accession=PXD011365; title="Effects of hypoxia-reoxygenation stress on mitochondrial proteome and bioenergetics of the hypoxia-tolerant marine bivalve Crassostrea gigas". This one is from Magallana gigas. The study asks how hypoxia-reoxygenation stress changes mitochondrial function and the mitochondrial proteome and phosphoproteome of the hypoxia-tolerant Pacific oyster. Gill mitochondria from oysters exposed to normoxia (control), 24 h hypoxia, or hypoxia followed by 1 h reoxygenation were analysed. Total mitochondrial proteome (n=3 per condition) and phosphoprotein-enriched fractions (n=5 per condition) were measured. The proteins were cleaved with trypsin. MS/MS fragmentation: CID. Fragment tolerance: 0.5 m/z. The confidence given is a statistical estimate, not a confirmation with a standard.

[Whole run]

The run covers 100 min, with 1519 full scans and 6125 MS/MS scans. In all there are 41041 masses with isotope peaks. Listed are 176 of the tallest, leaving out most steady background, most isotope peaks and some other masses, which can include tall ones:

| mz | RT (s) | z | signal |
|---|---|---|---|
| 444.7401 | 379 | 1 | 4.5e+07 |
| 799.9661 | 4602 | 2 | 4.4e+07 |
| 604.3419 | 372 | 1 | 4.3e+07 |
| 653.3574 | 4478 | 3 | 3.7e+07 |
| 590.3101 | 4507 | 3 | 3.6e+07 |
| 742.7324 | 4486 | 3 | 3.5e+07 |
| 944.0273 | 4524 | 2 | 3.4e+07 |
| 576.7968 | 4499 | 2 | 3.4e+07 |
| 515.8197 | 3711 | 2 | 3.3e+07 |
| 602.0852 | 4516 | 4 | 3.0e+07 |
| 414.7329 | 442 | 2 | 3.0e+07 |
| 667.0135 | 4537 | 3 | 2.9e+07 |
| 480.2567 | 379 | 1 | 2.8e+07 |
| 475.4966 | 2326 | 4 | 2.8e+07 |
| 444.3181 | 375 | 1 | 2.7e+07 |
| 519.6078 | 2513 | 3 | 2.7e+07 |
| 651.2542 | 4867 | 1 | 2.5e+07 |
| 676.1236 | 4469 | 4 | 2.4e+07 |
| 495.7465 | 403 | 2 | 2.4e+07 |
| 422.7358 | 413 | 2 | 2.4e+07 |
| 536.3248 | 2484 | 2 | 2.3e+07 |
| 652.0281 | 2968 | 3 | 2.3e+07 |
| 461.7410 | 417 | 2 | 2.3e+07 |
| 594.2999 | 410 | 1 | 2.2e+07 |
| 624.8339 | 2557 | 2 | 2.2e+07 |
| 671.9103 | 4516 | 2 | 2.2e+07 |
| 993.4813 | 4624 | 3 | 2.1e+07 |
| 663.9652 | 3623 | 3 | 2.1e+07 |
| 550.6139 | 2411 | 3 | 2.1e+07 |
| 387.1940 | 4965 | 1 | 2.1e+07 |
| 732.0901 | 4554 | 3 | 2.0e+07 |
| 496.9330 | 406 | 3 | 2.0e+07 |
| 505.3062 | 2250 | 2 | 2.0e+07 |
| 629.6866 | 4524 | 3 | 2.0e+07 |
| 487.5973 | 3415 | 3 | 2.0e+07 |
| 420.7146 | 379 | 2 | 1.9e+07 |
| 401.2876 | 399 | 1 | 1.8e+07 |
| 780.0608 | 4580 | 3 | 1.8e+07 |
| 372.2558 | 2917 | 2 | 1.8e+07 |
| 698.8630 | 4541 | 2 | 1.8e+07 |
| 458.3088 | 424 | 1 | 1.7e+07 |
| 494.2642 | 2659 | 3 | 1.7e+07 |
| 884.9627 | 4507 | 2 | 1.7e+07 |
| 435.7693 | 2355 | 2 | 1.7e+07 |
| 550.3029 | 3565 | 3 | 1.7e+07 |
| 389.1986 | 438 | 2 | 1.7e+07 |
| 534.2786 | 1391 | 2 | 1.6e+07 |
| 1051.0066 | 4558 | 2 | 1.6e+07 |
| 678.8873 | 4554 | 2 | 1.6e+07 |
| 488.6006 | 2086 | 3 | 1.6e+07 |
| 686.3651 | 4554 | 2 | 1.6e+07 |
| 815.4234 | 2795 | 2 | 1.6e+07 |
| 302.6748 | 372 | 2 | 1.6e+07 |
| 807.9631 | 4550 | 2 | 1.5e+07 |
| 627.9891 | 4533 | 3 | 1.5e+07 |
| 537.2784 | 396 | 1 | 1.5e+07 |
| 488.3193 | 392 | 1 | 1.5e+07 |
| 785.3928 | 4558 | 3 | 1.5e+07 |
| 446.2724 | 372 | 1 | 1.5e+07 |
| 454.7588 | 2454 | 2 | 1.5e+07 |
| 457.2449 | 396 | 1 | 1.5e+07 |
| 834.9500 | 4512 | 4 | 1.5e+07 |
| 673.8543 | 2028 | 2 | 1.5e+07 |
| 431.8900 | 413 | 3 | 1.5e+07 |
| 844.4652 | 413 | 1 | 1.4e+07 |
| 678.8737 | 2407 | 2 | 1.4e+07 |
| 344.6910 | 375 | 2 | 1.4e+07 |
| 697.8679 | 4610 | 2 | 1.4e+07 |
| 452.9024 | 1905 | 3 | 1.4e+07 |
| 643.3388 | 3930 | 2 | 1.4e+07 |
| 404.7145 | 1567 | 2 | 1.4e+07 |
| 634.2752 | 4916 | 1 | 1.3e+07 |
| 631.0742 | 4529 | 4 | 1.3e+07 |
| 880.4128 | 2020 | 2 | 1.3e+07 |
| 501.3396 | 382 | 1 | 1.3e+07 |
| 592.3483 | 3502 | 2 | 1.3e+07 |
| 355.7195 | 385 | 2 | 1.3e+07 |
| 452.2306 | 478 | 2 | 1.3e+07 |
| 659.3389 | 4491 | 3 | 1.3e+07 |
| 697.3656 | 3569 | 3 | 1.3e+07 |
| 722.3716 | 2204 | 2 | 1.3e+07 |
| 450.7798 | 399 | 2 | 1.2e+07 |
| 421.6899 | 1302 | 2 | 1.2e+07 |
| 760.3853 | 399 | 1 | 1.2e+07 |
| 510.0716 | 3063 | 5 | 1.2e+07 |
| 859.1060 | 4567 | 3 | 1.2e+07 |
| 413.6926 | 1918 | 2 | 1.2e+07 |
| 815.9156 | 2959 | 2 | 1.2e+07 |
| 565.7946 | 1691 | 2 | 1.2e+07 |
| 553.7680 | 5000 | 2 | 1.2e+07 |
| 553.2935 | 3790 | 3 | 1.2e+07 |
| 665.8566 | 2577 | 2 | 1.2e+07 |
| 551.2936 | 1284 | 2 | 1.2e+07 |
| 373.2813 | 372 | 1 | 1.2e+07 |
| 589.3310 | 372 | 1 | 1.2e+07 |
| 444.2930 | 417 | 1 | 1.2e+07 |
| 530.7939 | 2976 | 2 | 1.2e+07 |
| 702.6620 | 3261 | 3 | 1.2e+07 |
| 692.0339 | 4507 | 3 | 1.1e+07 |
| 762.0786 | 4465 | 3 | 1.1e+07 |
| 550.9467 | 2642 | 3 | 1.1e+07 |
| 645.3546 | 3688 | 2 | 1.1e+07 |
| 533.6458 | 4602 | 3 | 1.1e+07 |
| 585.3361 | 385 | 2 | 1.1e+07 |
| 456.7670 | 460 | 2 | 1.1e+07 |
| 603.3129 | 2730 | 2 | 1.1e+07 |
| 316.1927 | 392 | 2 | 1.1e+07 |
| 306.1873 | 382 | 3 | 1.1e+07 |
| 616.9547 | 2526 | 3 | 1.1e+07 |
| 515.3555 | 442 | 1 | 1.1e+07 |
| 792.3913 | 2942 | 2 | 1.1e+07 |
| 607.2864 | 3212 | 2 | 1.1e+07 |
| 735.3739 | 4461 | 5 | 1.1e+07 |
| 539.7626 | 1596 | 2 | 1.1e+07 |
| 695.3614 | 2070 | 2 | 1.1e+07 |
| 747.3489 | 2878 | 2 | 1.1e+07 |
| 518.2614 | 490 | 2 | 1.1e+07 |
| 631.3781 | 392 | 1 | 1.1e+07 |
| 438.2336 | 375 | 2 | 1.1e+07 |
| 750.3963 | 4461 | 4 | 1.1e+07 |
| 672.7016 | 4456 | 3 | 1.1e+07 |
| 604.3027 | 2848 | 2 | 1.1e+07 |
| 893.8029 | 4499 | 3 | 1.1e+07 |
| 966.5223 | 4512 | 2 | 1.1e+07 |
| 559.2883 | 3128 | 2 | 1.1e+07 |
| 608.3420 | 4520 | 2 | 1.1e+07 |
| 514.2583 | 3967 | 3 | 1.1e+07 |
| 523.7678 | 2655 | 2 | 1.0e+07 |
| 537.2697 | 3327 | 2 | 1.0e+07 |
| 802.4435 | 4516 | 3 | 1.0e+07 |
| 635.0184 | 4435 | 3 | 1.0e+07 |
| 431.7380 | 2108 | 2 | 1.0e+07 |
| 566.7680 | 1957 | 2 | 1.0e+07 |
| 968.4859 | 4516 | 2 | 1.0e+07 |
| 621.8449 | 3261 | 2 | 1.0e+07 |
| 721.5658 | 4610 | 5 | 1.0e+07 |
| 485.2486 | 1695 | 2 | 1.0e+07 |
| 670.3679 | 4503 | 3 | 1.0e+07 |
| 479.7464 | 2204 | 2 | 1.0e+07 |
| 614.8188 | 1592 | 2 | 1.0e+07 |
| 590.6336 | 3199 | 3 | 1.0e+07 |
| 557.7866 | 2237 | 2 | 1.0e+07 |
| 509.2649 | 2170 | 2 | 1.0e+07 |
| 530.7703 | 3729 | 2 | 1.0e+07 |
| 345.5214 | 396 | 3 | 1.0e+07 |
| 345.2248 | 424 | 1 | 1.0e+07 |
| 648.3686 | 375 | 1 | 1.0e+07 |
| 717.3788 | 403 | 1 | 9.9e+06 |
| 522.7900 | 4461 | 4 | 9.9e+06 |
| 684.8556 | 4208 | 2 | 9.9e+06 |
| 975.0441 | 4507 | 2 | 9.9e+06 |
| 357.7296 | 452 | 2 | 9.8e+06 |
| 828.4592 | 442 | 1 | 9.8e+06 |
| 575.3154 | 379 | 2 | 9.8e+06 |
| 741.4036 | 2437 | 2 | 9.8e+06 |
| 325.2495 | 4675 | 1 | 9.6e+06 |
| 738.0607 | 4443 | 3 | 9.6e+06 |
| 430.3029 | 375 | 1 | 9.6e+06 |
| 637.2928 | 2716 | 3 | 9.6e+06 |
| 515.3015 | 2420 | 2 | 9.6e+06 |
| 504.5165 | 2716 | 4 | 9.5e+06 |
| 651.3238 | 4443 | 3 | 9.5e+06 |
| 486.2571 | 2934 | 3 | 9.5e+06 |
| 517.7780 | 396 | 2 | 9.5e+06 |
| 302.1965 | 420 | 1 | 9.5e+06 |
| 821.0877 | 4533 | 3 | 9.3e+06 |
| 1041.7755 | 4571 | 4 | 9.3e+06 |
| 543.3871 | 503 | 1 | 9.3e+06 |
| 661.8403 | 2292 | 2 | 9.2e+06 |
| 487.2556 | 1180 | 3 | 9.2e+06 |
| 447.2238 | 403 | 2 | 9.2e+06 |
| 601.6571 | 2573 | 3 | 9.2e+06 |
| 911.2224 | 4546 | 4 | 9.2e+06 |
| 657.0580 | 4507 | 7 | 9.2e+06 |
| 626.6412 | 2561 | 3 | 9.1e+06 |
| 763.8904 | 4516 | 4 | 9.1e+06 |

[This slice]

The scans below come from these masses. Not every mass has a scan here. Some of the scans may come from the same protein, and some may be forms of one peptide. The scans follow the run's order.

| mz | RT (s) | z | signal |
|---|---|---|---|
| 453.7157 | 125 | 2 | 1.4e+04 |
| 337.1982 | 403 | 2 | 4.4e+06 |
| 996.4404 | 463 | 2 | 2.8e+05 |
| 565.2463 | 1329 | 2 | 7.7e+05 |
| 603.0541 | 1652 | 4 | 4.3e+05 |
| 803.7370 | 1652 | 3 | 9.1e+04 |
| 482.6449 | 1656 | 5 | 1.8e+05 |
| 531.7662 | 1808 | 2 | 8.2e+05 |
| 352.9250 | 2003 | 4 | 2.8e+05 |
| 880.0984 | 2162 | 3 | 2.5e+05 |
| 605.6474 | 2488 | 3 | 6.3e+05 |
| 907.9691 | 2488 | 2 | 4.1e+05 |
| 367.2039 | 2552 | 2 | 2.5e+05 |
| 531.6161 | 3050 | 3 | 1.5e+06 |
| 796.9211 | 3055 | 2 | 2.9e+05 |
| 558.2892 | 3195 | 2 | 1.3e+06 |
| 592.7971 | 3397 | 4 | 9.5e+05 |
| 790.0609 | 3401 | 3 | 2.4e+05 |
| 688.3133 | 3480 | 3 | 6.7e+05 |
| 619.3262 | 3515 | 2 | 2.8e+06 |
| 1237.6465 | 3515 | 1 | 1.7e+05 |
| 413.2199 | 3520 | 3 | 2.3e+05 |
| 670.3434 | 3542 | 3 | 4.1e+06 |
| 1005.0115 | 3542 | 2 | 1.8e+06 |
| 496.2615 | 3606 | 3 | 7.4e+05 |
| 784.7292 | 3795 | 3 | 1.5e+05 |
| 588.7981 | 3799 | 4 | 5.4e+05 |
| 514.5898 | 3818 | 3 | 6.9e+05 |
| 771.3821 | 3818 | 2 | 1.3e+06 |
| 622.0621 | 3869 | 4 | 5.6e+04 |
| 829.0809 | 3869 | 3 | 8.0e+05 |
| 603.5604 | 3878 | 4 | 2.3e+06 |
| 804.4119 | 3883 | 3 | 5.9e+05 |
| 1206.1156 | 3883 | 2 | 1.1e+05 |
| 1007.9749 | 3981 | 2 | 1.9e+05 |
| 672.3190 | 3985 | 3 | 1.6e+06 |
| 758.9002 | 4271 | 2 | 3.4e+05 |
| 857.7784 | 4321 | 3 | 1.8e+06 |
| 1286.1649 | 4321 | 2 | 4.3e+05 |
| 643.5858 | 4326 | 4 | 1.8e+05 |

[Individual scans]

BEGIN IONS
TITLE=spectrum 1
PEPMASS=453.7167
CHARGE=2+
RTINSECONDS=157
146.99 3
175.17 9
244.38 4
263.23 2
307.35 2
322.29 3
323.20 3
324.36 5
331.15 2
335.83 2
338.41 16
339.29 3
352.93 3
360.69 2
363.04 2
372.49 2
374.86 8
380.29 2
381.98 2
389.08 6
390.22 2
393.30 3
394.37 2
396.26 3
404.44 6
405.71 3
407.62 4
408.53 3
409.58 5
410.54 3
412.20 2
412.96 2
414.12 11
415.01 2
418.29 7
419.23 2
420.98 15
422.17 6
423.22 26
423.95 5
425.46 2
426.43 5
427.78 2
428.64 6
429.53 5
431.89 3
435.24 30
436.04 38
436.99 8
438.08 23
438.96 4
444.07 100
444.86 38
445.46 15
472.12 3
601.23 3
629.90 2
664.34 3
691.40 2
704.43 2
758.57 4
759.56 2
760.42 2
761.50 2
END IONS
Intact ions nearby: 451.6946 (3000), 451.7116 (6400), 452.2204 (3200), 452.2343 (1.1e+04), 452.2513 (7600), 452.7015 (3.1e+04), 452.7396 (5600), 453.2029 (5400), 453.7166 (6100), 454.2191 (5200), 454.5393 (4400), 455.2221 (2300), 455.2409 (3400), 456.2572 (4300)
Putative peptide: GTM[+15.9949]EPVEK
Certainty: 35%
Alternatives: anything else (confidence 65%)
Peak annotations: 146.99 -> y1 | 601.23 -> y5 | 435.24 -> b4

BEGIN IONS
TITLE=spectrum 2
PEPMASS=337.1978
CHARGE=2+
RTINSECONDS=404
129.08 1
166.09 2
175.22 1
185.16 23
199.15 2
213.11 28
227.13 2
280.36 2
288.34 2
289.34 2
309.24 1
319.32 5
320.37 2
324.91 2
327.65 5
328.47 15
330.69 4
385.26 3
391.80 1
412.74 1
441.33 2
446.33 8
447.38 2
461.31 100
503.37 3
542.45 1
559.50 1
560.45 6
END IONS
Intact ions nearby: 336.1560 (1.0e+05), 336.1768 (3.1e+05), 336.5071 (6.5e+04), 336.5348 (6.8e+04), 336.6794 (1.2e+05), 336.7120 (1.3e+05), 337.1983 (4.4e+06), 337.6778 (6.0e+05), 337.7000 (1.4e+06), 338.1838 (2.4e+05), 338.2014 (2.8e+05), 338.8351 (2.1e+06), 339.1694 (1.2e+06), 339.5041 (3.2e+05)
Putative peptide: LVGDAAK
Certainty: 55%
Alternatives: anything else (confidence 45%)
Peak annotations: 461.31 -> y5 | 560.45 -> y6 | 213.11 -> b2 | 385.26 -> b4 | 185.16 -> a2 | 328.47 -> precursor-H2O++

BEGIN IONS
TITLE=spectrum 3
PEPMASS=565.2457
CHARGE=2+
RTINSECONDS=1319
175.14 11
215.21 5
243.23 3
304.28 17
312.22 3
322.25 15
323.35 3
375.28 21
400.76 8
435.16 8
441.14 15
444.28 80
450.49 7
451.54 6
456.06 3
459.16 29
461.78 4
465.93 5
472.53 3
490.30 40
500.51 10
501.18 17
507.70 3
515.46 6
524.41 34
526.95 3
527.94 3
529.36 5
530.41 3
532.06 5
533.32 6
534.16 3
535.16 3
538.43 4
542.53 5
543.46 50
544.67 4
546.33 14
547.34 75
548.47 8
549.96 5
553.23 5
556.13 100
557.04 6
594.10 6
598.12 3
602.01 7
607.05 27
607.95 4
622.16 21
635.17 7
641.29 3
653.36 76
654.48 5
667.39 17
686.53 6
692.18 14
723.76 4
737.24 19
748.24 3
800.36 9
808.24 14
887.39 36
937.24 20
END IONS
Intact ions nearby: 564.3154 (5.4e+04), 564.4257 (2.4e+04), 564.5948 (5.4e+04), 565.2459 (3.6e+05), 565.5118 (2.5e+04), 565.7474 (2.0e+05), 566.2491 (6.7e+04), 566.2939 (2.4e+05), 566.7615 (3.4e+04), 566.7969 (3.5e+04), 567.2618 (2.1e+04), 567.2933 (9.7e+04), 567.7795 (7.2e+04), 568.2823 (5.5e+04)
Putative peptide: EISM[+15.9949]YDAER
Certainty: 99%
Peak annotations: 175.14 -> y1 | 304.28 -> y2 | 375.28 -> y3 | 490.30 -> y4 | 653.36 -> y5 | 800.36 -> y6 | 400.76 -> y6++ | 887.39 -> y7 | 444.28 -> y7++ | 243.23 -> b2 | 312.22 -> b3-H2O | 459.16 -> b4-H2O | 737.24 -> b6-H2O | 215.21 -> a2 | 556.13 -> precursor-H2O++ | 654.48 -> y5 isotope

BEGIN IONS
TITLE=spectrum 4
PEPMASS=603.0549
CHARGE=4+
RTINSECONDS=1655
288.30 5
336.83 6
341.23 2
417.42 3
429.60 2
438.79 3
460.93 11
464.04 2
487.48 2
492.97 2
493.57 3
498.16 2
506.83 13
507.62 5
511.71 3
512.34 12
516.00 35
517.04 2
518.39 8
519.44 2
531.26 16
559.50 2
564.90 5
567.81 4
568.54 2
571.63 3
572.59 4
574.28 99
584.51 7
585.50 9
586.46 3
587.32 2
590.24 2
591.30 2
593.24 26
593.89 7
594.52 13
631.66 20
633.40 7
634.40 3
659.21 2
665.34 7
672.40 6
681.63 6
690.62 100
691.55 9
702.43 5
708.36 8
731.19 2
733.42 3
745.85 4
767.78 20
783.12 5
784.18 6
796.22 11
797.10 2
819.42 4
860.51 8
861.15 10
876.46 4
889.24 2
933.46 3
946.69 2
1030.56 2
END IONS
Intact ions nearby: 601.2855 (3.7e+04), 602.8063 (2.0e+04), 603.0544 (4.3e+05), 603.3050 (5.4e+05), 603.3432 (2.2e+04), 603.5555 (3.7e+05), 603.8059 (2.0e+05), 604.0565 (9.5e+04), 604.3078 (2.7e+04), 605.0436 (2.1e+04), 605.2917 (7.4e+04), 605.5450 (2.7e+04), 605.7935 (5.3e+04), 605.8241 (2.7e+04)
Putative peptide: PKKEDLSKPSGPDPGGEGDTELR
Certainty: 99%
Peak annotations: 288.30 -> y2 | 417.42 -> y3 | 518.39 -> y4 | 633.40 -> y5 | 819.42 -> y7 | 876.46 -> y8 | 933.46 -> y9 | 1030.56 -> y10 | 516.00 -> y10++ | 584.51 -> b11++ | 460.93 -> b13+++ | 767.78 -> b15++ | 796.22 -> b16++ | 531.26 -> b16+++ | 860.51 -> b17++ | 574.28 -> b17+++ | 889.24 -> b18++ | 593.24 -> b18+++ | 946.69 -> b19++ | 631.66 -> b19+++ | 708.36 -> b21+++ | 672.40 -> y6-H2O | 512.34 -> b9++ or b15+++ | 690.62 -> b13++ or y6 | 519.44 -> y4 isotope | 634.40 -> y5 isotope

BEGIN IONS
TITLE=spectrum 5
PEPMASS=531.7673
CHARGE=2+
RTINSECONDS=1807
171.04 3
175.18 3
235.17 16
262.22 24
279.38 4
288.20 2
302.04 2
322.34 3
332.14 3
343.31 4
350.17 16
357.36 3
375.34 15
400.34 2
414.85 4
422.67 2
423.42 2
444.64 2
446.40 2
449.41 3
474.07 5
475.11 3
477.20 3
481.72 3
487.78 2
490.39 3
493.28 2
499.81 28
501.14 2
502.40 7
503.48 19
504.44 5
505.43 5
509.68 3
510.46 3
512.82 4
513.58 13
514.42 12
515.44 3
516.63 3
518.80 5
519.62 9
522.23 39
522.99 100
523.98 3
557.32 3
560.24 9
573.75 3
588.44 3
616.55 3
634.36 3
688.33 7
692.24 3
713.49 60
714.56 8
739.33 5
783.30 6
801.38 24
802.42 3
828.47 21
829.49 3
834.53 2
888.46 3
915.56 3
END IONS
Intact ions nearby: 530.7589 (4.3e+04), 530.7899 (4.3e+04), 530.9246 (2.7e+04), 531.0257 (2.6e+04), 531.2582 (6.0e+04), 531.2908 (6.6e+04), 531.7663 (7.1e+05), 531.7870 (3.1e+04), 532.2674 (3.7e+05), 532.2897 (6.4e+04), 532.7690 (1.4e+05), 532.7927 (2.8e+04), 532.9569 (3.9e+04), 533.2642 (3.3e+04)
Putative peptide: M[+15.9949]SDPIQISR
Certainty: 99%
Peak annotations: 175.18 -> y1 | 262.22 -> y2 | 375.34 -> y3 | 503.48 -> y4 | 713.49 -> y6 | 828.47 -> y7 | 915.56 -> y8 | 235.17 -> b2 | 350.17 -> b3 | 560.24 -> b5 | 688.33 -> b6 | 801.38 -> b7 | 888.46 -> b8 | 332.14 -> b3-H2O | 522.99 -> precursor-H2O++ | 504.44 -> y4 isotope | 714.56 -> y6 isotope | 802.42 -> b7 isotope | 829.49 -> y7 isotope

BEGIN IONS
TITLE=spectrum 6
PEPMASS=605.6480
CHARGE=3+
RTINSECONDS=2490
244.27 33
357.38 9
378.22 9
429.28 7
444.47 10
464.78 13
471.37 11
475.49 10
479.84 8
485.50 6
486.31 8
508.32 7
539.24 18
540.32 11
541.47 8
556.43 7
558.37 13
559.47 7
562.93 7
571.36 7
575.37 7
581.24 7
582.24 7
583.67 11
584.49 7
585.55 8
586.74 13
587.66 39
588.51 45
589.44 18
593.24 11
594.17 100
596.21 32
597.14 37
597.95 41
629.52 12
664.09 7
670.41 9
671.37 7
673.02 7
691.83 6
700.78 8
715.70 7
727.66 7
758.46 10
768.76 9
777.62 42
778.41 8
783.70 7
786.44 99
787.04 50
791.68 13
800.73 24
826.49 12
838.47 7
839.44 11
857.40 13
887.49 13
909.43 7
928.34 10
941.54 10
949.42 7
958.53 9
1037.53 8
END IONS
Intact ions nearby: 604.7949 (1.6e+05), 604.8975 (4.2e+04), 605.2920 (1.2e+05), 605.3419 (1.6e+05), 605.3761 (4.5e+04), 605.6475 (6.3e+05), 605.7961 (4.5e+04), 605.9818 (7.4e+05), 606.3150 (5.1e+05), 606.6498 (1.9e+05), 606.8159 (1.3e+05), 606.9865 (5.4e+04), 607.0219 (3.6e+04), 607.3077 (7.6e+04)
Putative peptide: SQTVVQDVASNQSNLPK
Certainty: 99%
Peak annotations: 244.27 -> y2 | 357.38 -> y3 | 471.37 -> y4 | 558.37 -> y5 | 887.49 -> y8 | 444.47 -> y8++ | 958.53 -> y9 | 479.84 -> y9++ | 586.74 -> y11++ | 700.78 -> y13++ | 800.73 -> y15++ | 758.46 -> b7 | 857.40 -> b8 | 429.28 -> b8++ | 464.78 -> b9++ | 508.32 -> b10++ | 629.52 -> b12++ | 673.02 -> b13++ | 786.44 -> b15++ | 941.54 -> y9-NH3 | 791.68 -> y15-H2O++ | 839.44 -> b8-H2O | 556.43 -> b11-H2O++ | 777.62 -> b15-H2O++

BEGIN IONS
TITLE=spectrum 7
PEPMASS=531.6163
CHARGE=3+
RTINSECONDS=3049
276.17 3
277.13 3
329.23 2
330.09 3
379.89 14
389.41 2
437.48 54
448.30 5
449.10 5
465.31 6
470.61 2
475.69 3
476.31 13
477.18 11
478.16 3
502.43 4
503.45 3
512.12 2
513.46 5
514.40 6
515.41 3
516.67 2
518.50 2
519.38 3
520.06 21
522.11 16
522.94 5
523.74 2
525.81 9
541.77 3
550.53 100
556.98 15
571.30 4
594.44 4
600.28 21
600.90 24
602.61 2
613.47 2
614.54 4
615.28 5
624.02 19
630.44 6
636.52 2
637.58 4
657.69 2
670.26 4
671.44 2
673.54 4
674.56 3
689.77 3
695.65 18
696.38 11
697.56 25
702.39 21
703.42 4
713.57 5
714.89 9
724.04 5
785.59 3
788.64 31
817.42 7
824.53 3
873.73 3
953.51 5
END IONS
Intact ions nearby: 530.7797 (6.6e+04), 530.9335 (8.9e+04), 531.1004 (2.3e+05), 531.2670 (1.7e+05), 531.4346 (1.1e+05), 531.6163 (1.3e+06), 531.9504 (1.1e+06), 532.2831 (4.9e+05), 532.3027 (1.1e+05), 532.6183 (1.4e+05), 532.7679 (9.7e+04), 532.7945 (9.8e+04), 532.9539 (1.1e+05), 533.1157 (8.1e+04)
Putative peptide: QAFFPEDKQLLEK
Certainty: 99%
Peak annotations: 276.17 -> y2 | 630.44 -> y5 | 379.89 -> y6++ | 437.48 -> y7++ | 550.53 -> y9++ | 624.02 -> y10++ | 697.56 -> y11++ | 476.31 -> b4-H2O | 702.39 -> b6-H2O | 714.89 -> b12-H2O++ | 525.81 -> precursor-H2O+++ | 703.42 -> b6-H2O isotope

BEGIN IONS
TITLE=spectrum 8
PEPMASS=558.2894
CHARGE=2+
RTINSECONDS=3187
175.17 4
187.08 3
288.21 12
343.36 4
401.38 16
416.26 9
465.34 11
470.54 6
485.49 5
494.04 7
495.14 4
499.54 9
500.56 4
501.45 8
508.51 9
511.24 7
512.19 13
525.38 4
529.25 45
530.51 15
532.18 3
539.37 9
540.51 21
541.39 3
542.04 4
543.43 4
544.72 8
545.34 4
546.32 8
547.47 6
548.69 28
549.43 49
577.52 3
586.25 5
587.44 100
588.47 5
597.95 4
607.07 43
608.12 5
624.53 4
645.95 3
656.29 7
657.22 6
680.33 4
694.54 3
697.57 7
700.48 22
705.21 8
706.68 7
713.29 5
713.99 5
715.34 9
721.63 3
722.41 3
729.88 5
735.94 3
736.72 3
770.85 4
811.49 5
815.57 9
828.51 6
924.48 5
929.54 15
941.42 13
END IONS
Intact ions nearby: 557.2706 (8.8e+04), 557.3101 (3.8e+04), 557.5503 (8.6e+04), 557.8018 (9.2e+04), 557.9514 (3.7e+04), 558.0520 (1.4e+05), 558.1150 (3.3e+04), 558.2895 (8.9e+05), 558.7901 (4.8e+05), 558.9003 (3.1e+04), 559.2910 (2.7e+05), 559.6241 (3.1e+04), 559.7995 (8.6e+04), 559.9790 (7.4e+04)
Putative peptide: GENDIGELLR
Certainty: 99%
Peak annotations: 175.17 -> y1 | 288.21 -> y2 | 401.38 -> y3 | 530.51 -> y4 | 587.44 -> y5 | 700.48 -> y6 | 815.57 -> y7 | 929.54 -> y8 | 465.34 -> y8++ | 187.08 -> b2 | 416.26 -> b4 | 529.25 -> b5 | 586.25 -> b6 | 715.34 -> b7 | 828.51 -> b8 | 941.42 -> b9 | 511.24 -> b5-H2O | 512.19 -> b5-NH3 | 924.48 -> b9-NH3 | 549.43 -> precursor-H2O++ | 588.47 -> y5 isotope

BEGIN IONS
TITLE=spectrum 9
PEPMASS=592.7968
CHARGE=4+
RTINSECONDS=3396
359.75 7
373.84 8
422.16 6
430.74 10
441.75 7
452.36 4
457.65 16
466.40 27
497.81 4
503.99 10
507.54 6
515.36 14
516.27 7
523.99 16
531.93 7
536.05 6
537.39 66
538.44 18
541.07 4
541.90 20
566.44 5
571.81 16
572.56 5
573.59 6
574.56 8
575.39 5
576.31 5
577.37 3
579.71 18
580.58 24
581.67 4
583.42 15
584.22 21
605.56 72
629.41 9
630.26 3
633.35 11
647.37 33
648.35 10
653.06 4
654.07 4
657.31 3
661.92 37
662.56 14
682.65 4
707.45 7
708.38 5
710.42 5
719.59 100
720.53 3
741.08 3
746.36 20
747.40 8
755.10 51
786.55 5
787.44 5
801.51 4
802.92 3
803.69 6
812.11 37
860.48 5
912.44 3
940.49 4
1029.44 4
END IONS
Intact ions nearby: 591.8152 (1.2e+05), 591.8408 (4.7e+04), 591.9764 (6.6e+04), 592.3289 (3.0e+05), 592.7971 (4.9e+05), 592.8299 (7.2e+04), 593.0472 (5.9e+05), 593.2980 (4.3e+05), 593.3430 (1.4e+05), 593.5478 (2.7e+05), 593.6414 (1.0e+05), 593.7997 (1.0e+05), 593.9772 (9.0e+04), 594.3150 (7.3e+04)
Putative peptide: ARFEELNADLFRGTM[+15.9949]EPVEK
Certainty: 99%
Peak annotations: 605.56 -> y10++ | 661.92 -> y11++ | 719.59 -> y12++ | 755.10 -> y13++ | 812.11 -> y14++ | 541.90 -> y14+++ | 633.35 -> b5 | 746.36 -> b6 | 860.48 -> b7 | 430.74 -> b7++ | 466.40 -> b8++ | 523.99 -> b9++ | 580.58 -> b10++ | 583.42 -> y5-H2O | 1029.44 -> b9-NH3 | 503.99 -> b4 or y13+++ | 584.22 -> y5-NH3 or b15-H2O+++ | 747.40 -> b6 isotope

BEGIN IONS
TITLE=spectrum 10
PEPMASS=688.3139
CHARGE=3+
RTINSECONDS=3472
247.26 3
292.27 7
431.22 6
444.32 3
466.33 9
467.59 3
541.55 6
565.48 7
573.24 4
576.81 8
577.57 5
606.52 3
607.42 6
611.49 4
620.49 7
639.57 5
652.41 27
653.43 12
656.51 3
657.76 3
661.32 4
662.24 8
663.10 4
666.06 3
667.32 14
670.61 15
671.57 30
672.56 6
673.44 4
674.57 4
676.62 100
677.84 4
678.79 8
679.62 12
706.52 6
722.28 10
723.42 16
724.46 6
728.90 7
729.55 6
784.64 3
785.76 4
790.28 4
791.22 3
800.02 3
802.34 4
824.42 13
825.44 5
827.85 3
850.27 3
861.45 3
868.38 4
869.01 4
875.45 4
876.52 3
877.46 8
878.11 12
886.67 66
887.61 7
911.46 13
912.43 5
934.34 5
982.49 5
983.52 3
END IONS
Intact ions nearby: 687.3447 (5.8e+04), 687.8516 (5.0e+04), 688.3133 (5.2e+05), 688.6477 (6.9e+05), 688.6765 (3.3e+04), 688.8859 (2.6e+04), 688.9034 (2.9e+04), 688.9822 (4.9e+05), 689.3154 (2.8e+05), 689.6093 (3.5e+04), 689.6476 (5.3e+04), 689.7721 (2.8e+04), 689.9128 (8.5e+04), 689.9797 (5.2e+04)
Putative peptide: YKPAFDPDM[+15.9949]ASTAWTW[+31.9898]K
Certainty: 80%
Alternatives: YKPAFDPDM[+15.9949]ASTAW[+31.9898]TWK (confidence 10%)
Peak annotations, assuming the first: 466.33 -> y3 | 652.41 -> y4 | 723.42 -> y5 | 824.42 -> y6 | 911.46 -> y7 | 982.49 -> y8 | 565.48 -> y9++ | 671.57 -> y11++ | 728.90 -> y12++ | 886.67 -> y15++ | 292.27 -> b2 | 607.42 -> b5 | 722.28 -> b6 | 576.81 -> b10++ | 620.49 -> b11++ | 653.43 -> y4 isotope | 724.46 -> y5 isotope | 825.44 -> y6 isotope | 912.43 -> y7 isotope | 983.52 -> y8 isotope

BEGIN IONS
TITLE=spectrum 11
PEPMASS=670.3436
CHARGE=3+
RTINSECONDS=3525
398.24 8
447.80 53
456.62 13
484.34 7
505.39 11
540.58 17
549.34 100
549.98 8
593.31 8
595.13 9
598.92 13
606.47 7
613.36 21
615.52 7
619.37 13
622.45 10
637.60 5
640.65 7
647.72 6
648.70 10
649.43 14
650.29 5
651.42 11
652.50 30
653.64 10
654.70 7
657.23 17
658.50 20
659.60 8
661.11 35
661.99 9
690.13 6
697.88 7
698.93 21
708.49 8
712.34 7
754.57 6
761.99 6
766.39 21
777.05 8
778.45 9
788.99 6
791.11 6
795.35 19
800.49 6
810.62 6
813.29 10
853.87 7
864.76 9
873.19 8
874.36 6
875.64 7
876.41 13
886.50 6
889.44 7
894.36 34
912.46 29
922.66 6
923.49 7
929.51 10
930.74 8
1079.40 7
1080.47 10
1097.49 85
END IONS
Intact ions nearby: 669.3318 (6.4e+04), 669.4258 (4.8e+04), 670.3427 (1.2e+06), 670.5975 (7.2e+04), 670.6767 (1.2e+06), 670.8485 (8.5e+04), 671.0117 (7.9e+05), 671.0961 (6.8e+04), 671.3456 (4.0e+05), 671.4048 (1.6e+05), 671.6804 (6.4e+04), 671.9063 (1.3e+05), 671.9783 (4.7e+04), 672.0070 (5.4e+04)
Putative peptide: TINNAVVTVPAYFNDSQR
Certainty: 90%
Peak annotations: 619.37 -> y5 | 766.39 -> y6 | 929.51 -> y7 | 1097.49 -> y9 | 549.34 -> y9++ | 598.92 -> y10++ | 649.43 -> y11++ | 698.93 -> y12++ | 613.36 -> b6 | 712.34 -> b7 | 813.29 -> b8 | 622.45 -> b12++ | 810.62 -> b15++ | 447.80 -> b9-H2O++ | 505.39 -> y4 or b10++ | 912.46 -> b9 or y7-NH3 | 1080.47 -> b11 or y9-NH3

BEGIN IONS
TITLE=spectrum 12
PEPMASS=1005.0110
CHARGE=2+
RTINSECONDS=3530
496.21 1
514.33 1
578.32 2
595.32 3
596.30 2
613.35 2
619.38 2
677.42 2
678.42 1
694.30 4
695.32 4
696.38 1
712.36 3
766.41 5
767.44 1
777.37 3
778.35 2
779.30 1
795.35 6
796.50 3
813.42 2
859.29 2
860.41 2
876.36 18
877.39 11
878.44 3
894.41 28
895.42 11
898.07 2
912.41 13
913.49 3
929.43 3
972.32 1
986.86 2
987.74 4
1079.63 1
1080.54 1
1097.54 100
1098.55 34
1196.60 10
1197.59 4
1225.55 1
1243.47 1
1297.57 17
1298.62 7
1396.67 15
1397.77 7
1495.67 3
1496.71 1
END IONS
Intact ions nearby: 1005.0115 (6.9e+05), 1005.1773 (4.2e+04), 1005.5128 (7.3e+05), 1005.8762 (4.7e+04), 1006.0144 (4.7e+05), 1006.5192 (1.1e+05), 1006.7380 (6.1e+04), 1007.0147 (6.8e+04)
Same neutral mass as scan 11, at another charge and at about the same time. The peaks in common include scan 11's b6, b7, b8, y6, y7 and y9.
Putative peptide: TINNAVVTVPAYFNDSQR
Certainty: 99%
Peak annotations: 766.41 -> y6 | 929.43 -> y7 | 1097.54 -> y9 | 1196.60 -> y10 | 1297.57 -> y11 | 1396.67 -> y12 | 1495.67 -> y13 | 613.35 -> b6 | 712.36 -> b7 | 813.42 -> b8 | 496.21 -> b5-H2O | 595.32 -> b6-H2O | 694.30 -> b7-H2O | 795.35 -> b8-H2O | 894.41 -> b9-H2O | 912.41 -> b9 or y7-NH3 | 767.44 -> y6 isotope | 895.42 -> b9-H2O isotope | 1098.55 -> y9 isotope | 1197.59 -> y10 isotope | 1298.62 -> y11 isotope | 1397.77 -> y12 isotope | 1496.71 -> y13 isotope

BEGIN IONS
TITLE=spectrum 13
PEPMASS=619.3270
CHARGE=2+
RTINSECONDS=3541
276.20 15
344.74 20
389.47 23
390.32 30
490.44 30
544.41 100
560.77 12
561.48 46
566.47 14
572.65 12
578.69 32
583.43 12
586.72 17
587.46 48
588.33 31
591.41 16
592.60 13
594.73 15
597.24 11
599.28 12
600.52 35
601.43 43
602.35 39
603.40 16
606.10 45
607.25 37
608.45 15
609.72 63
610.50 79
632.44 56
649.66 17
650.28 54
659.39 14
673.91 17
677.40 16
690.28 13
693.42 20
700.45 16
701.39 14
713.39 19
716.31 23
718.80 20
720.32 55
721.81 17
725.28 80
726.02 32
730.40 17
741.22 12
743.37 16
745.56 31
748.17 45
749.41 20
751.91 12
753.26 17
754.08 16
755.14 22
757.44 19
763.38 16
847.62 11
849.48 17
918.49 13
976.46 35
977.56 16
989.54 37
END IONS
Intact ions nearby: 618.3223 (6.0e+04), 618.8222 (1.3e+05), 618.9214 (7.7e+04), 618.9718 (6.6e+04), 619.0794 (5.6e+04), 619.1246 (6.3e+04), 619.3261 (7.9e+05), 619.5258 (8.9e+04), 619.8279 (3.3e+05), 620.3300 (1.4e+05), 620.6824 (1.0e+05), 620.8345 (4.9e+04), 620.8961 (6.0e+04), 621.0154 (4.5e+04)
Putative peptide: TFDEIAATITR
Certainty: 99%
Peak annotations: 276.20 -> y2 | 389.47 -> y3 | 490.44 -> y4 | 561.48 -> y5 | 632.44 -> y6 | 745.56 -> y7 | 989.54 -> y9 | 677.40 -> b6 | 849.48 -> b8 | 659.39 -> b6-H2O | 730.40 -> b7-H2O | 610.50 -> precursor-H2O++

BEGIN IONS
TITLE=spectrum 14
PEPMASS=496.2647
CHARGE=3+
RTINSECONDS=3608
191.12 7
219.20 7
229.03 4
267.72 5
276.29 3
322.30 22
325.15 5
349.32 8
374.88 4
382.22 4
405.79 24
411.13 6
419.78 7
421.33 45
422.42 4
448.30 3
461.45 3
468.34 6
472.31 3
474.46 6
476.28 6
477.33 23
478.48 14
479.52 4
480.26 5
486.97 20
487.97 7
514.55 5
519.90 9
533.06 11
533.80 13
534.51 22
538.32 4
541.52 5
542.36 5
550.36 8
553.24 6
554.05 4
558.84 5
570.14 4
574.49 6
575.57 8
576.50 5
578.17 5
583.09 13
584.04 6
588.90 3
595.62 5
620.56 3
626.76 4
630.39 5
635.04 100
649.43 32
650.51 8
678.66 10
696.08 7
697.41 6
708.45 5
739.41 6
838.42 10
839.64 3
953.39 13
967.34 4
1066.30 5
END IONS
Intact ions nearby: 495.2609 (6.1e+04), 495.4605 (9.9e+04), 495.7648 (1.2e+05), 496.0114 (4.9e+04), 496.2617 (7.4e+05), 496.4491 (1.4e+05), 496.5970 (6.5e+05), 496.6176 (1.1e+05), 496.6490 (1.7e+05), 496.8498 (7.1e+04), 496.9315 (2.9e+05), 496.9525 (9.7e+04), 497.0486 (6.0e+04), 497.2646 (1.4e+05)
Putative peptide: AFNDKYVDIVFR
Certainty: 99%
Peak annotations: 322.30 -> y2 | 421.33 -> y3 | 534.51 -> y4 | 649.43 -> y5 | 374.88 -> y6++ | 635.04 -> y10++ | 708.45 -> y11++ | 219.20 -> b2 | 448.30 -> b4 | 739.41 -> b6 | 838.42 -> b7 | 419.78 -> b7++ | 953.39 -> b8 | 477.33 -> b8++ | 533.80 -> b9++ | 191.12 -> a2 | 422.42 -> y3 isotope | 650.51 -> y5 isotope

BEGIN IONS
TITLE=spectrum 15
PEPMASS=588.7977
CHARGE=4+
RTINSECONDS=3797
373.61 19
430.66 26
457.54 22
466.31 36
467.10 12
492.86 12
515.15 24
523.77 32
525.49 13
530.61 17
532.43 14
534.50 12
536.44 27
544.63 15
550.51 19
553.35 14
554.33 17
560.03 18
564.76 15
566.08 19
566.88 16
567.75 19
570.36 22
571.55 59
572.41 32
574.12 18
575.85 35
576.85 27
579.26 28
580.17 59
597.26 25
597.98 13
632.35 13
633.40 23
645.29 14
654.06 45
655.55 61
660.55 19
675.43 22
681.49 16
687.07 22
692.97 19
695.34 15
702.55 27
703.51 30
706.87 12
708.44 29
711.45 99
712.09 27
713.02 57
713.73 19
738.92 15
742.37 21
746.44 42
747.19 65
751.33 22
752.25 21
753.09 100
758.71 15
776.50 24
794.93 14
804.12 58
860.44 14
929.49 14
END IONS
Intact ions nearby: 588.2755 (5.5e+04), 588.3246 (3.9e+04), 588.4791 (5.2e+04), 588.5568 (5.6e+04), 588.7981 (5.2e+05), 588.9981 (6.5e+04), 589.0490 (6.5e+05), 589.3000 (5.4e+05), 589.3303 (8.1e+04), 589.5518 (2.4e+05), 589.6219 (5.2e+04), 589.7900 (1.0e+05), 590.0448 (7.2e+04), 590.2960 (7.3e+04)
Against scan 9, the neutral mass is about 16.00 Da lighter. Shared peaks include scan 9's b5, b6, b8++ and b10++. Shifted by that mass, divided by the ion's charge: that scan's y10++ to 597.26, y12++ to 711.45, y13++ to 747.19, y14++ to 804.12.
Putative peptide: ARFEELNADLFRGTMEPVEK
Certainty: 90%
Peak annotations: 597.26 -> y10++ | 711.45 -> y12++ | 747.19 -> y13++ | 804.12 -> y14++ | 633.40 -> b5 | 746.44 -> b6 | 466.31 -> b8++ | 580.17 -> b10++ | 523.77 -> b9++ or y9++ | 654.06 -> y11++ or b11++ | 860.44 -> b7 or y15++

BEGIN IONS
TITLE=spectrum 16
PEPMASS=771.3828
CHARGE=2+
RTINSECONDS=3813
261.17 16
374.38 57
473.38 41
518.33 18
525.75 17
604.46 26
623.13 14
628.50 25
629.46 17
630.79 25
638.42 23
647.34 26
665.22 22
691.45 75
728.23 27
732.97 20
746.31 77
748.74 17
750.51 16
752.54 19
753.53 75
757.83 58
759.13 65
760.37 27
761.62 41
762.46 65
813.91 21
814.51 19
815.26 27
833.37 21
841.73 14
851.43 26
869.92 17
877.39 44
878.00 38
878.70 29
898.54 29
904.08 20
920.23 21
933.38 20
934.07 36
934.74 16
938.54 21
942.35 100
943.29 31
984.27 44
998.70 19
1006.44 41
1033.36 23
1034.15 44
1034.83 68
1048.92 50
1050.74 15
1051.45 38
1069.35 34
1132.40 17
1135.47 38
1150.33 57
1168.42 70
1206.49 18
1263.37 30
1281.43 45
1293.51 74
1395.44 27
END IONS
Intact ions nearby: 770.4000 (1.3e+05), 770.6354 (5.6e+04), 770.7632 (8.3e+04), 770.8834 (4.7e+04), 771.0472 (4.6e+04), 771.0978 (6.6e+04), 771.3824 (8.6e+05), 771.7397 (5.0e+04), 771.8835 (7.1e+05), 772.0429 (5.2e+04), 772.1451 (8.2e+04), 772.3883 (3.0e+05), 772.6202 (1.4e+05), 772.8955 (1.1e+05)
Putative peptide: TFSAEEVSSMVLNK
Certainty: 99%
Peak annotations: 261.17 -> y2 | 473.38 -> y4 | 691.45 -> y6 | 877.39 -> y8 | 1006.44 -> y9 | 1135.47 -> y10 | 1206.49 -> y11 | 1293.51 -> y12 | 647.34 -> y12++ | 665.22 -> b6 | 851.43 -> b8 | 1069.35 -> b10 | 1168.42 -> b11 | 1281.43 -> b12 | 1395.44 -> b13 | 638.42 -> y12-H2O++ | 833.37 -> b8-H2O | 920.23 -> b9-H2O | 762.46 -> precursor-H2O++

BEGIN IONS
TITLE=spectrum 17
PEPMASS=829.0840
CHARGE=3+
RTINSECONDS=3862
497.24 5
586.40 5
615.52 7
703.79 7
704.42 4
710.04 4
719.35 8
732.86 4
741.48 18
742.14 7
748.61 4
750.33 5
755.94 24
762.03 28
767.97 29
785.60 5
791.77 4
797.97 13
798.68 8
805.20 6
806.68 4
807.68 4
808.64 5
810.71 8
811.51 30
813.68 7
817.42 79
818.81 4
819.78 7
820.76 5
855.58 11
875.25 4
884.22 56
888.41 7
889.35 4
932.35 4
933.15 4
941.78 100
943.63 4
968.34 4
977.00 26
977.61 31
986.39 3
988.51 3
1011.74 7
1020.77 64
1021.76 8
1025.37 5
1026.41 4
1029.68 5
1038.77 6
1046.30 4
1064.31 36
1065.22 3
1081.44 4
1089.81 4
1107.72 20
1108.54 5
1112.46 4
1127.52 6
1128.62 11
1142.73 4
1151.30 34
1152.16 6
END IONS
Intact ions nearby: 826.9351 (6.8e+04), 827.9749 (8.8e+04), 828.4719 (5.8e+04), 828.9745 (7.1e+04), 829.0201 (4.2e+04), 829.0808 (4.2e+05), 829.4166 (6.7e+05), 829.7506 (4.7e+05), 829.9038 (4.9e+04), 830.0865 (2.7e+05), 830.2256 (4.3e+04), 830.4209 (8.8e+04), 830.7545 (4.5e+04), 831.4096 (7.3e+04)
Putative peptide: LASSSSADGDLPGVGAVLGSHDFTPK
Certainty: 90%
Peak annotations: 888.41 -> y8 | 741.48 -> y15++ | 797.97 -> y16++ | 855.58 -> y17++ | 884.22 -> y18++ | 941.78 -> y19++ | 977.00 -> y20++ | 1020.77 -> y21++ | 1064.31 -> y22++ | 1107.72 -> y23++ | 1151.30 -> y24++ | 767.97 -> y24+++ | 719.35 -> b8 | 889.35 -> y8 isotope

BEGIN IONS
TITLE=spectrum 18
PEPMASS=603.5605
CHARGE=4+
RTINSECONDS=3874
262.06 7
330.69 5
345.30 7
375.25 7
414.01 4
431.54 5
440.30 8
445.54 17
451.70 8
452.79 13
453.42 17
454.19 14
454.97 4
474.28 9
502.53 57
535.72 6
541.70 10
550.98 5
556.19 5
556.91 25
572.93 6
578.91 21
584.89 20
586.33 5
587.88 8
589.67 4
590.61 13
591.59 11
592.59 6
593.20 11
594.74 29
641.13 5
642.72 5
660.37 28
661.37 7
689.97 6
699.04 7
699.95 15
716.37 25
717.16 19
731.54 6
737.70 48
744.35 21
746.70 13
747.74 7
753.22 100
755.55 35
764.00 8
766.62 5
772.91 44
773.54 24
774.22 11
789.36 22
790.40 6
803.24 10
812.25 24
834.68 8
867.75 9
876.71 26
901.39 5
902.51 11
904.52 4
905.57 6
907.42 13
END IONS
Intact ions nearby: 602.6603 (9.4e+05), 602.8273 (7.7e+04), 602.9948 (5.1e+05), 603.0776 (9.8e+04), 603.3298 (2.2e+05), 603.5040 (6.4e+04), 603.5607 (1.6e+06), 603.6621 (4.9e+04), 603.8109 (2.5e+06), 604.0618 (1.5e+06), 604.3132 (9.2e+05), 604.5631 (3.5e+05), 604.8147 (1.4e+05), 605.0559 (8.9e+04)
Putative peptide: NSLKDGEYPTKYLLEWETPK
Certainty: 99%
Peak annotations: 345.30 -> y3 | 474.28 -> y4 | 660.37 -> y5 | 789.36 -> y6 | 902.51 -> y7 | 753.22 -> y12++ | 502.53 -> y12+++ | 834.68 -> y13++ | 556.91 -> y13+++ | 699.95 -> y17+++ | 737.70 -> y18+++ | 744.35 -> b7 | 907.42 -> b8 | 699.04 -> b12++ | 755.55 -> b13++ | 812.25 -> b14++ | 876.71 -> b15++ | 584.89 -> b15+++ | 716.37 -> a7 | 661.37 -> y5 isotope | 790.40 -> y6 isotope

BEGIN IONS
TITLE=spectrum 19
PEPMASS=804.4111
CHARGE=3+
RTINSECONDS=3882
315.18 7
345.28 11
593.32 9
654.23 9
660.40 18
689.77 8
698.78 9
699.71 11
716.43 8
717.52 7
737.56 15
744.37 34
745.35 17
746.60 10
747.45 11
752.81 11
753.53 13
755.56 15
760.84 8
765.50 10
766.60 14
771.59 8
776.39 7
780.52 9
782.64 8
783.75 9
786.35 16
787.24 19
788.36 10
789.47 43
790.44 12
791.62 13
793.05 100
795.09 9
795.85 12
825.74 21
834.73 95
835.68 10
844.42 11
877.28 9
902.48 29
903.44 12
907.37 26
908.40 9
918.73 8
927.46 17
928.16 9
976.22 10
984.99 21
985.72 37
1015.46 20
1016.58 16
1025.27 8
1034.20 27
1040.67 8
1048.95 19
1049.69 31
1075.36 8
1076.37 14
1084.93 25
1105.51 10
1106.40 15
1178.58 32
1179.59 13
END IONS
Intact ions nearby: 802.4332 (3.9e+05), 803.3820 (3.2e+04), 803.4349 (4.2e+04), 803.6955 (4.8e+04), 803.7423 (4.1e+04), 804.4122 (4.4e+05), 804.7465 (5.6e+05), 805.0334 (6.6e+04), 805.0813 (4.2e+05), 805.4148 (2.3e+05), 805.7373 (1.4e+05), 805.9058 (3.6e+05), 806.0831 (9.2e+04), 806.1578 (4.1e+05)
Same neutral mass as scan 18, at another charge and at about the same time. Recurring here: scan 18's b13++, y3, y5, y6, y7, y12++, y13++ and y18+++.
Putative peptide: NSLKDGEYPTKYLLEWETPK
Certainty: 99%
Peak annotations: 345.28 -> y3 | 660.40 -> y5 | 789.47 -> y6 | 902.48 -> y7 | 1015.46 -> y8 | 1178.58 -> y9 | 654.23 -> y10++ | 752.81 -> y12++ | 834.73 -> y13++ | 927.46 -> y15++ | 984.99 -> y16++ | 1048.95 -> y17++ | 737.56 -> y18+++ | 766.60 -> y19+++ | 315.18 -> b3 | 744.37 -> b7 | 907.37 -> b8 | 698.78 -> b12++ | 755.56 -> b13++ | 1034.20 -> b17++ | 1084.93 -> b18++ | 746.60 -> b13-H2O++ | 716.43 -> a7 | 1105.51 -> b10 or y18++ | 745.35 -> b7 isotope | 790.44 -> y6 isotope | 903.44 -> y7 isotope | 908.40 -> b8 isotope | 1016.58 -> y8 isotope | 1179.59 -> y9 isotope

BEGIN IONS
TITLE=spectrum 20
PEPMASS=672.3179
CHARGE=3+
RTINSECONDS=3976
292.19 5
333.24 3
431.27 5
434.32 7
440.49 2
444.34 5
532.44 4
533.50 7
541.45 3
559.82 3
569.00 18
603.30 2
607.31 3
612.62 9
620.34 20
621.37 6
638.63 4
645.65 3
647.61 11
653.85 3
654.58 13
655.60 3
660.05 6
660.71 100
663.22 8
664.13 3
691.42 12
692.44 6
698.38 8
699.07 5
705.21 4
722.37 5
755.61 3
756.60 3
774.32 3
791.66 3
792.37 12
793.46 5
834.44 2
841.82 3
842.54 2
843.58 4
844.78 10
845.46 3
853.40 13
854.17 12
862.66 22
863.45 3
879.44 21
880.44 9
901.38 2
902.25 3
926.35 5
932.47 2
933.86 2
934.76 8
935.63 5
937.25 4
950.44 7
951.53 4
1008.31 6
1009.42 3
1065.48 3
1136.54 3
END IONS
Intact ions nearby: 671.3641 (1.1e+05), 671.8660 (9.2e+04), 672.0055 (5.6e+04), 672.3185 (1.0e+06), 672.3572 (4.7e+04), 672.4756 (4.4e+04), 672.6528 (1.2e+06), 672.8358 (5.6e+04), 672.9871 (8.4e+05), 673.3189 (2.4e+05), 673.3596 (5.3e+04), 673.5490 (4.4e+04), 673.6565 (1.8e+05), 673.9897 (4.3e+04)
Putative peptide: YKPAFDPDMASTAWTWK
Certainty: 99%
Peak annotations: 333.24 -> y2 | 434.32 -> y3 | 620.34 -> y4 | 691.42 -> y5 | 792.37 -> y6 | 879.44 -> y7 | 950.44 -> y8 | 541.45 -> y9++ | 647.61 -> y11++ | 862.66 -> y15++ | 292.19 -> b2 | 607.31 -> b5 | 722.37 -> b6 | 1065.48 -> b9 | 1136.54 -> b10 | 569.00 -> b10++ | 663.22 -> b12++ | 698.38 -> b13++ | 934.76 -> b16++ | 853.40 -> y15-H2O++ | 621.37 -> y4 isotope | 692.44 -> y5 isotope | 793.46 -> y6 isotope | 880.44 -> y7 isotope | 951.53 -> y8 isotope

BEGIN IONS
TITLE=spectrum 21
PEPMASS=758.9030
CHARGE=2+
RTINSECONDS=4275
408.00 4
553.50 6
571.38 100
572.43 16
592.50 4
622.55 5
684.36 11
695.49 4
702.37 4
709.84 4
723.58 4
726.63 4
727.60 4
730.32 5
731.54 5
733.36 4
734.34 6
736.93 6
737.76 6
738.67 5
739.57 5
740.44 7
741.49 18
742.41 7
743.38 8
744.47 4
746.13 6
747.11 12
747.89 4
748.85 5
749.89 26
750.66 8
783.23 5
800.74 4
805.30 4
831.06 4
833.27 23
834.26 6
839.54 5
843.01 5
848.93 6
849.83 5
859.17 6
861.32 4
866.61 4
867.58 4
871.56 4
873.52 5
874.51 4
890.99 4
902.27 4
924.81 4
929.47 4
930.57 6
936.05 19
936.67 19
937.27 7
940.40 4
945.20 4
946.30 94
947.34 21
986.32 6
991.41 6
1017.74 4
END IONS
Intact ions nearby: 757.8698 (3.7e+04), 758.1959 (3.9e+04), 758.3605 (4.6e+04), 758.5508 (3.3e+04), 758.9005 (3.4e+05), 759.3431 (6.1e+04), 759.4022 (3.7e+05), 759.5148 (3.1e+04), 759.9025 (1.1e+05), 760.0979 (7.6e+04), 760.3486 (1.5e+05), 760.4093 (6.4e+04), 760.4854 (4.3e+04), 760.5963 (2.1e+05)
Putative peptide: [+42.0106]-VDVSQYVLPPETK
Certainty: 75%
Alternatives: anything else (confidence 25%)
Peak annotations: 684.36 -> y6 | 946.30 -> y8 | 734.34 -> b6 | 833.27 -> b7 | 571.38 -> y5 or b5 | 749.89 -> precursor-H2O++ | 834.26 -> b7 isotope | 947.34 -> y8 isotope

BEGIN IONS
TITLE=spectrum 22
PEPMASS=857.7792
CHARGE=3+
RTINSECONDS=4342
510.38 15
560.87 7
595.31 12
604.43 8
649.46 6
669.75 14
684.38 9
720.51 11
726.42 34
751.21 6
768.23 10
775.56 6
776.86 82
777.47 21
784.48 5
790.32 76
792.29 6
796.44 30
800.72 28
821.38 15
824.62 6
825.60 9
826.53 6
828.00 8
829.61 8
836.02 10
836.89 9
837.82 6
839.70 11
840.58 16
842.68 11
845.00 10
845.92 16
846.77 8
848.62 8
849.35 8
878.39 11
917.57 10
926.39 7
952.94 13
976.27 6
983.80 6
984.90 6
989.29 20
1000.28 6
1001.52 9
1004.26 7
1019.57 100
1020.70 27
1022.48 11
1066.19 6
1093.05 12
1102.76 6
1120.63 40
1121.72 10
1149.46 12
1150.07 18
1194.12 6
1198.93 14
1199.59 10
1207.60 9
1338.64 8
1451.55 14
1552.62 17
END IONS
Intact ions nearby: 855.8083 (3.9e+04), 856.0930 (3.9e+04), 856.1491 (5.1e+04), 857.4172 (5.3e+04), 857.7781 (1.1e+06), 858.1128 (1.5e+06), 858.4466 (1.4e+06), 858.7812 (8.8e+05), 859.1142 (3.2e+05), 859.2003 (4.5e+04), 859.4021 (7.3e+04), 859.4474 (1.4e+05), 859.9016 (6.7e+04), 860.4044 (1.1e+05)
Putative peptide: ANPPSQPSVTEVMITPTTADFIVR
Certainty: 90%
Peak annotations: 649.46 -> y5 | 720.51 -> y6 | 821.38 -> y7 | 510.38 -> y9++ | 1120.63 -> y10 | 560.87 -> y10++ | 989.29 -> y18++ | 595.31 -> b6 | 878.39 -> b9 | 1207.60 -> b12 | 604.43 -> b12++ | 1338.64 -> b13 | 669.75 -> b13++ | 1451.55 -> b14 | 726.42 -> b14++ | 1552.62 -> b15 | 776.86 -> b15++ | 825.60 -> b16++ | 926.39 -> b18++ | 1093.05 -> b21++ | 1150.07 -> b22++ | 1198.93 -> b23++ | 1001.52 -> y9-H2O | 917.57 -> b18-H2O++ | 952.94 -> b19-H2O++ | 1019.57 -> y9 or b20++ | 1121.72 -> y10 isotope

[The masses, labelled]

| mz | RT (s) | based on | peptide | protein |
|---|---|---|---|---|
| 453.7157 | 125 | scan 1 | GTM[+15.9949]EPVEK (only a guess) | hsp70, if the peptide is right |
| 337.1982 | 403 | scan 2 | LVGDAAK (uncertain) | hsp70, if the peptide is right |
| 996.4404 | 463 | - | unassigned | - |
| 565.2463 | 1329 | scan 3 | EISM[+15.9949]YDAER | EF-hand domain-containing protein (A0A8W8HVX8) |
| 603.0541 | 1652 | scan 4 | PKKEDLSKPSGPDPGGEGDTELR | EF-hand domain-containing protein (A0A8W8HVX8) |
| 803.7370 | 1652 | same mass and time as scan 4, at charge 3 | PKKEDLSKPSGPDPGGEGDTELR | EF-hand domain-containing protein (A0A8W8HVX8) |
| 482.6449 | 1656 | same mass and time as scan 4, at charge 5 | PKKEDLSKPSGPDPGGEGDTELR | EF-hand domain-containing protein (A0A8W8HVX8) |
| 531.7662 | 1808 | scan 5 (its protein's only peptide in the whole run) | M[+15.9949]SDPIQISR | protein-glutamine gamma-glutamyltransferase (K1QKI2) (rests on one peptide) |
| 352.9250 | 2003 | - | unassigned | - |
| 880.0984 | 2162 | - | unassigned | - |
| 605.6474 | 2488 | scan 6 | SQTVVQDVASNQSNLPK | Chaperone activity of bc1 complex-like, mitochondrial (K1Q3G8) |
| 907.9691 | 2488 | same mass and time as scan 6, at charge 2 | SQTVVQDVASNQSNLPK | Chaperone activity of bc1 complex-like, mitochondrial (K1Q3G8) |
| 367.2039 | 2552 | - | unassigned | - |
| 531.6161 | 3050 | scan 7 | QAFFPEDKQLLEK | EF-hand domain-containing protein (A0A8W8HVX8) |
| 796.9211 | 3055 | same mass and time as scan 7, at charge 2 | QAFFPEDKQLLEK | EF-hand domain-containing protein (A0A8W8HVX8) |
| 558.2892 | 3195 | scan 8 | GENDIGELLR | Novel STAND NTPase 3 domain-containing protein (K1QTJ2) |
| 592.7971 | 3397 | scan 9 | ARFEELNADLFRGTM[+15.9949]EPVEK | hsp70 |
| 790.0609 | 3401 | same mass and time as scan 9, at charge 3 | ARFEELNADLFRGTM[+15.9949]EPVEK | hsp70 |
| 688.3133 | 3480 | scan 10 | YKPAFDPDM[+15.9949]ASTAWTW[+31.9898]K (site uncertain) | Neural cell adhesion molecule 1 (A0A8W8L5W6) |
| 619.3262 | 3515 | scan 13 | TFDEIAATITR | Solute carrier family 2, facilitated glucose transporter member 1 (K1QTP5) |
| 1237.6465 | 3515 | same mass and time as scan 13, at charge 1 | TFDEIAATITR | Solute carrier family 2, facilitated glucose transporter member 1 (K1QTP5) |
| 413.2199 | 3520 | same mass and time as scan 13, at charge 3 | TFDEIAATITR | Solute carrier family 2, facilitated glucose transporter member 1 (K1QTP5) |
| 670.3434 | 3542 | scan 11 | TINNAVVTVPAYFNDSQR | hsp70 |
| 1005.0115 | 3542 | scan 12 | TINNAVVTVPAYFNDSQR | hsp70 |
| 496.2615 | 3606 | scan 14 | AFNDKYVDIVFR | EF-hand domain-containing protein (A0A8W8HVX8) |
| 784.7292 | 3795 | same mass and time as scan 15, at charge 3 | ARFEELNADLFRGTMEPVEK | hsp70 |
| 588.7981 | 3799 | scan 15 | ARFEELNADLFRGTMEPVEK | hsp70 |
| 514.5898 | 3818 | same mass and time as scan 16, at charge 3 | TFSAEEVSSMVLNK | hsp70 |
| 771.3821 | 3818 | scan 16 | TFSAEEVSSMVLNK | hsp70 |
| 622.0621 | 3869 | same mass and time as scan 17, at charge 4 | LASSSSADGDLPGVGAVLGSHDFTPK | Dipeptidyl peptidase 3 (K1QR72) |
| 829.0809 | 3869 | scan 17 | LASSSSADGDLPGVGAVLGSHDFTPK | Dipeptidyl peptidase 3 (K1QR72) |
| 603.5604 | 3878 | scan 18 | NSLKDGEYPTKYLLEWETPK | Neural cell adhesion molecule 1 (A0A8W8L5W6) |
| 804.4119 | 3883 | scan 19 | NSLKDGEYPTKYLLEWETPK | Neural cell adhesion molecule 1 (A0A8W8L5W6) |
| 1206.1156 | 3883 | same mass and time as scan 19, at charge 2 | NSLKDGEYPTKYLLEWETPK | Neural cell adhesion molecule 1 (A0A8W8L5W6) |
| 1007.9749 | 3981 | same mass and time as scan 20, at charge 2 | YKPAFDPDMASTAWTWK | Neural cell adhesion molecule 1 (A0A8W8L5W6) |
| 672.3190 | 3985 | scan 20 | YKPAFDPDMASTAWTWK | Neural cell adhesion molecule 1 (A0A8W8L5W6) |
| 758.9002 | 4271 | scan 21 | [+42.0106]-VDVSQYVLPPETK (uncertain) | Dipeptidyl peptidase 3 (K1QR72), if the peptide is right |
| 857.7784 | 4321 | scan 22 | ANPPSQPSVTEVMITPTTADFIVR | Neural cell adhesion molecule 1 (A0A8W8L5W6) |
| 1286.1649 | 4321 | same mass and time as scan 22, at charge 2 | ANPPSQPSVTEVMITPTTADFIVR | Neural cell adhesion molecule 1 (A0A8W8L5W6) |
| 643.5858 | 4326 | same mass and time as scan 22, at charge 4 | ANPPSQPSVTEVMITPTTADFIVR | Neural cell adhesion molecule 1 (A0A8W8L5W6) |

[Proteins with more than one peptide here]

- Scans 3, 4, 7 and 14: 4 peptides of EF-hand domain-containing protein (A0A8W8HVX8, Magallana gigas). These scans cover residues 2-24, 243-255, 323-334 and 446-454 of its 659 residues.
- Scans 9, 11, 12, 15 and 16: 3 peptides of 71kDa heat shock connate protein (hsp70, Q9XZJ2, Magallana gigas). These scans cover residues 115-128, 140-157 and 306-325 of its 659 residues. Scans 1 and 2 may belong here too.
- Scans 10, 18, 19, 20 and 22: 3 peptides of Neural cell adhesion molecule 1 (A0A8W8L5W6, Magallana gigas). These scans cover residues 411-427, 515-538 and 626-645 of its 909 residues.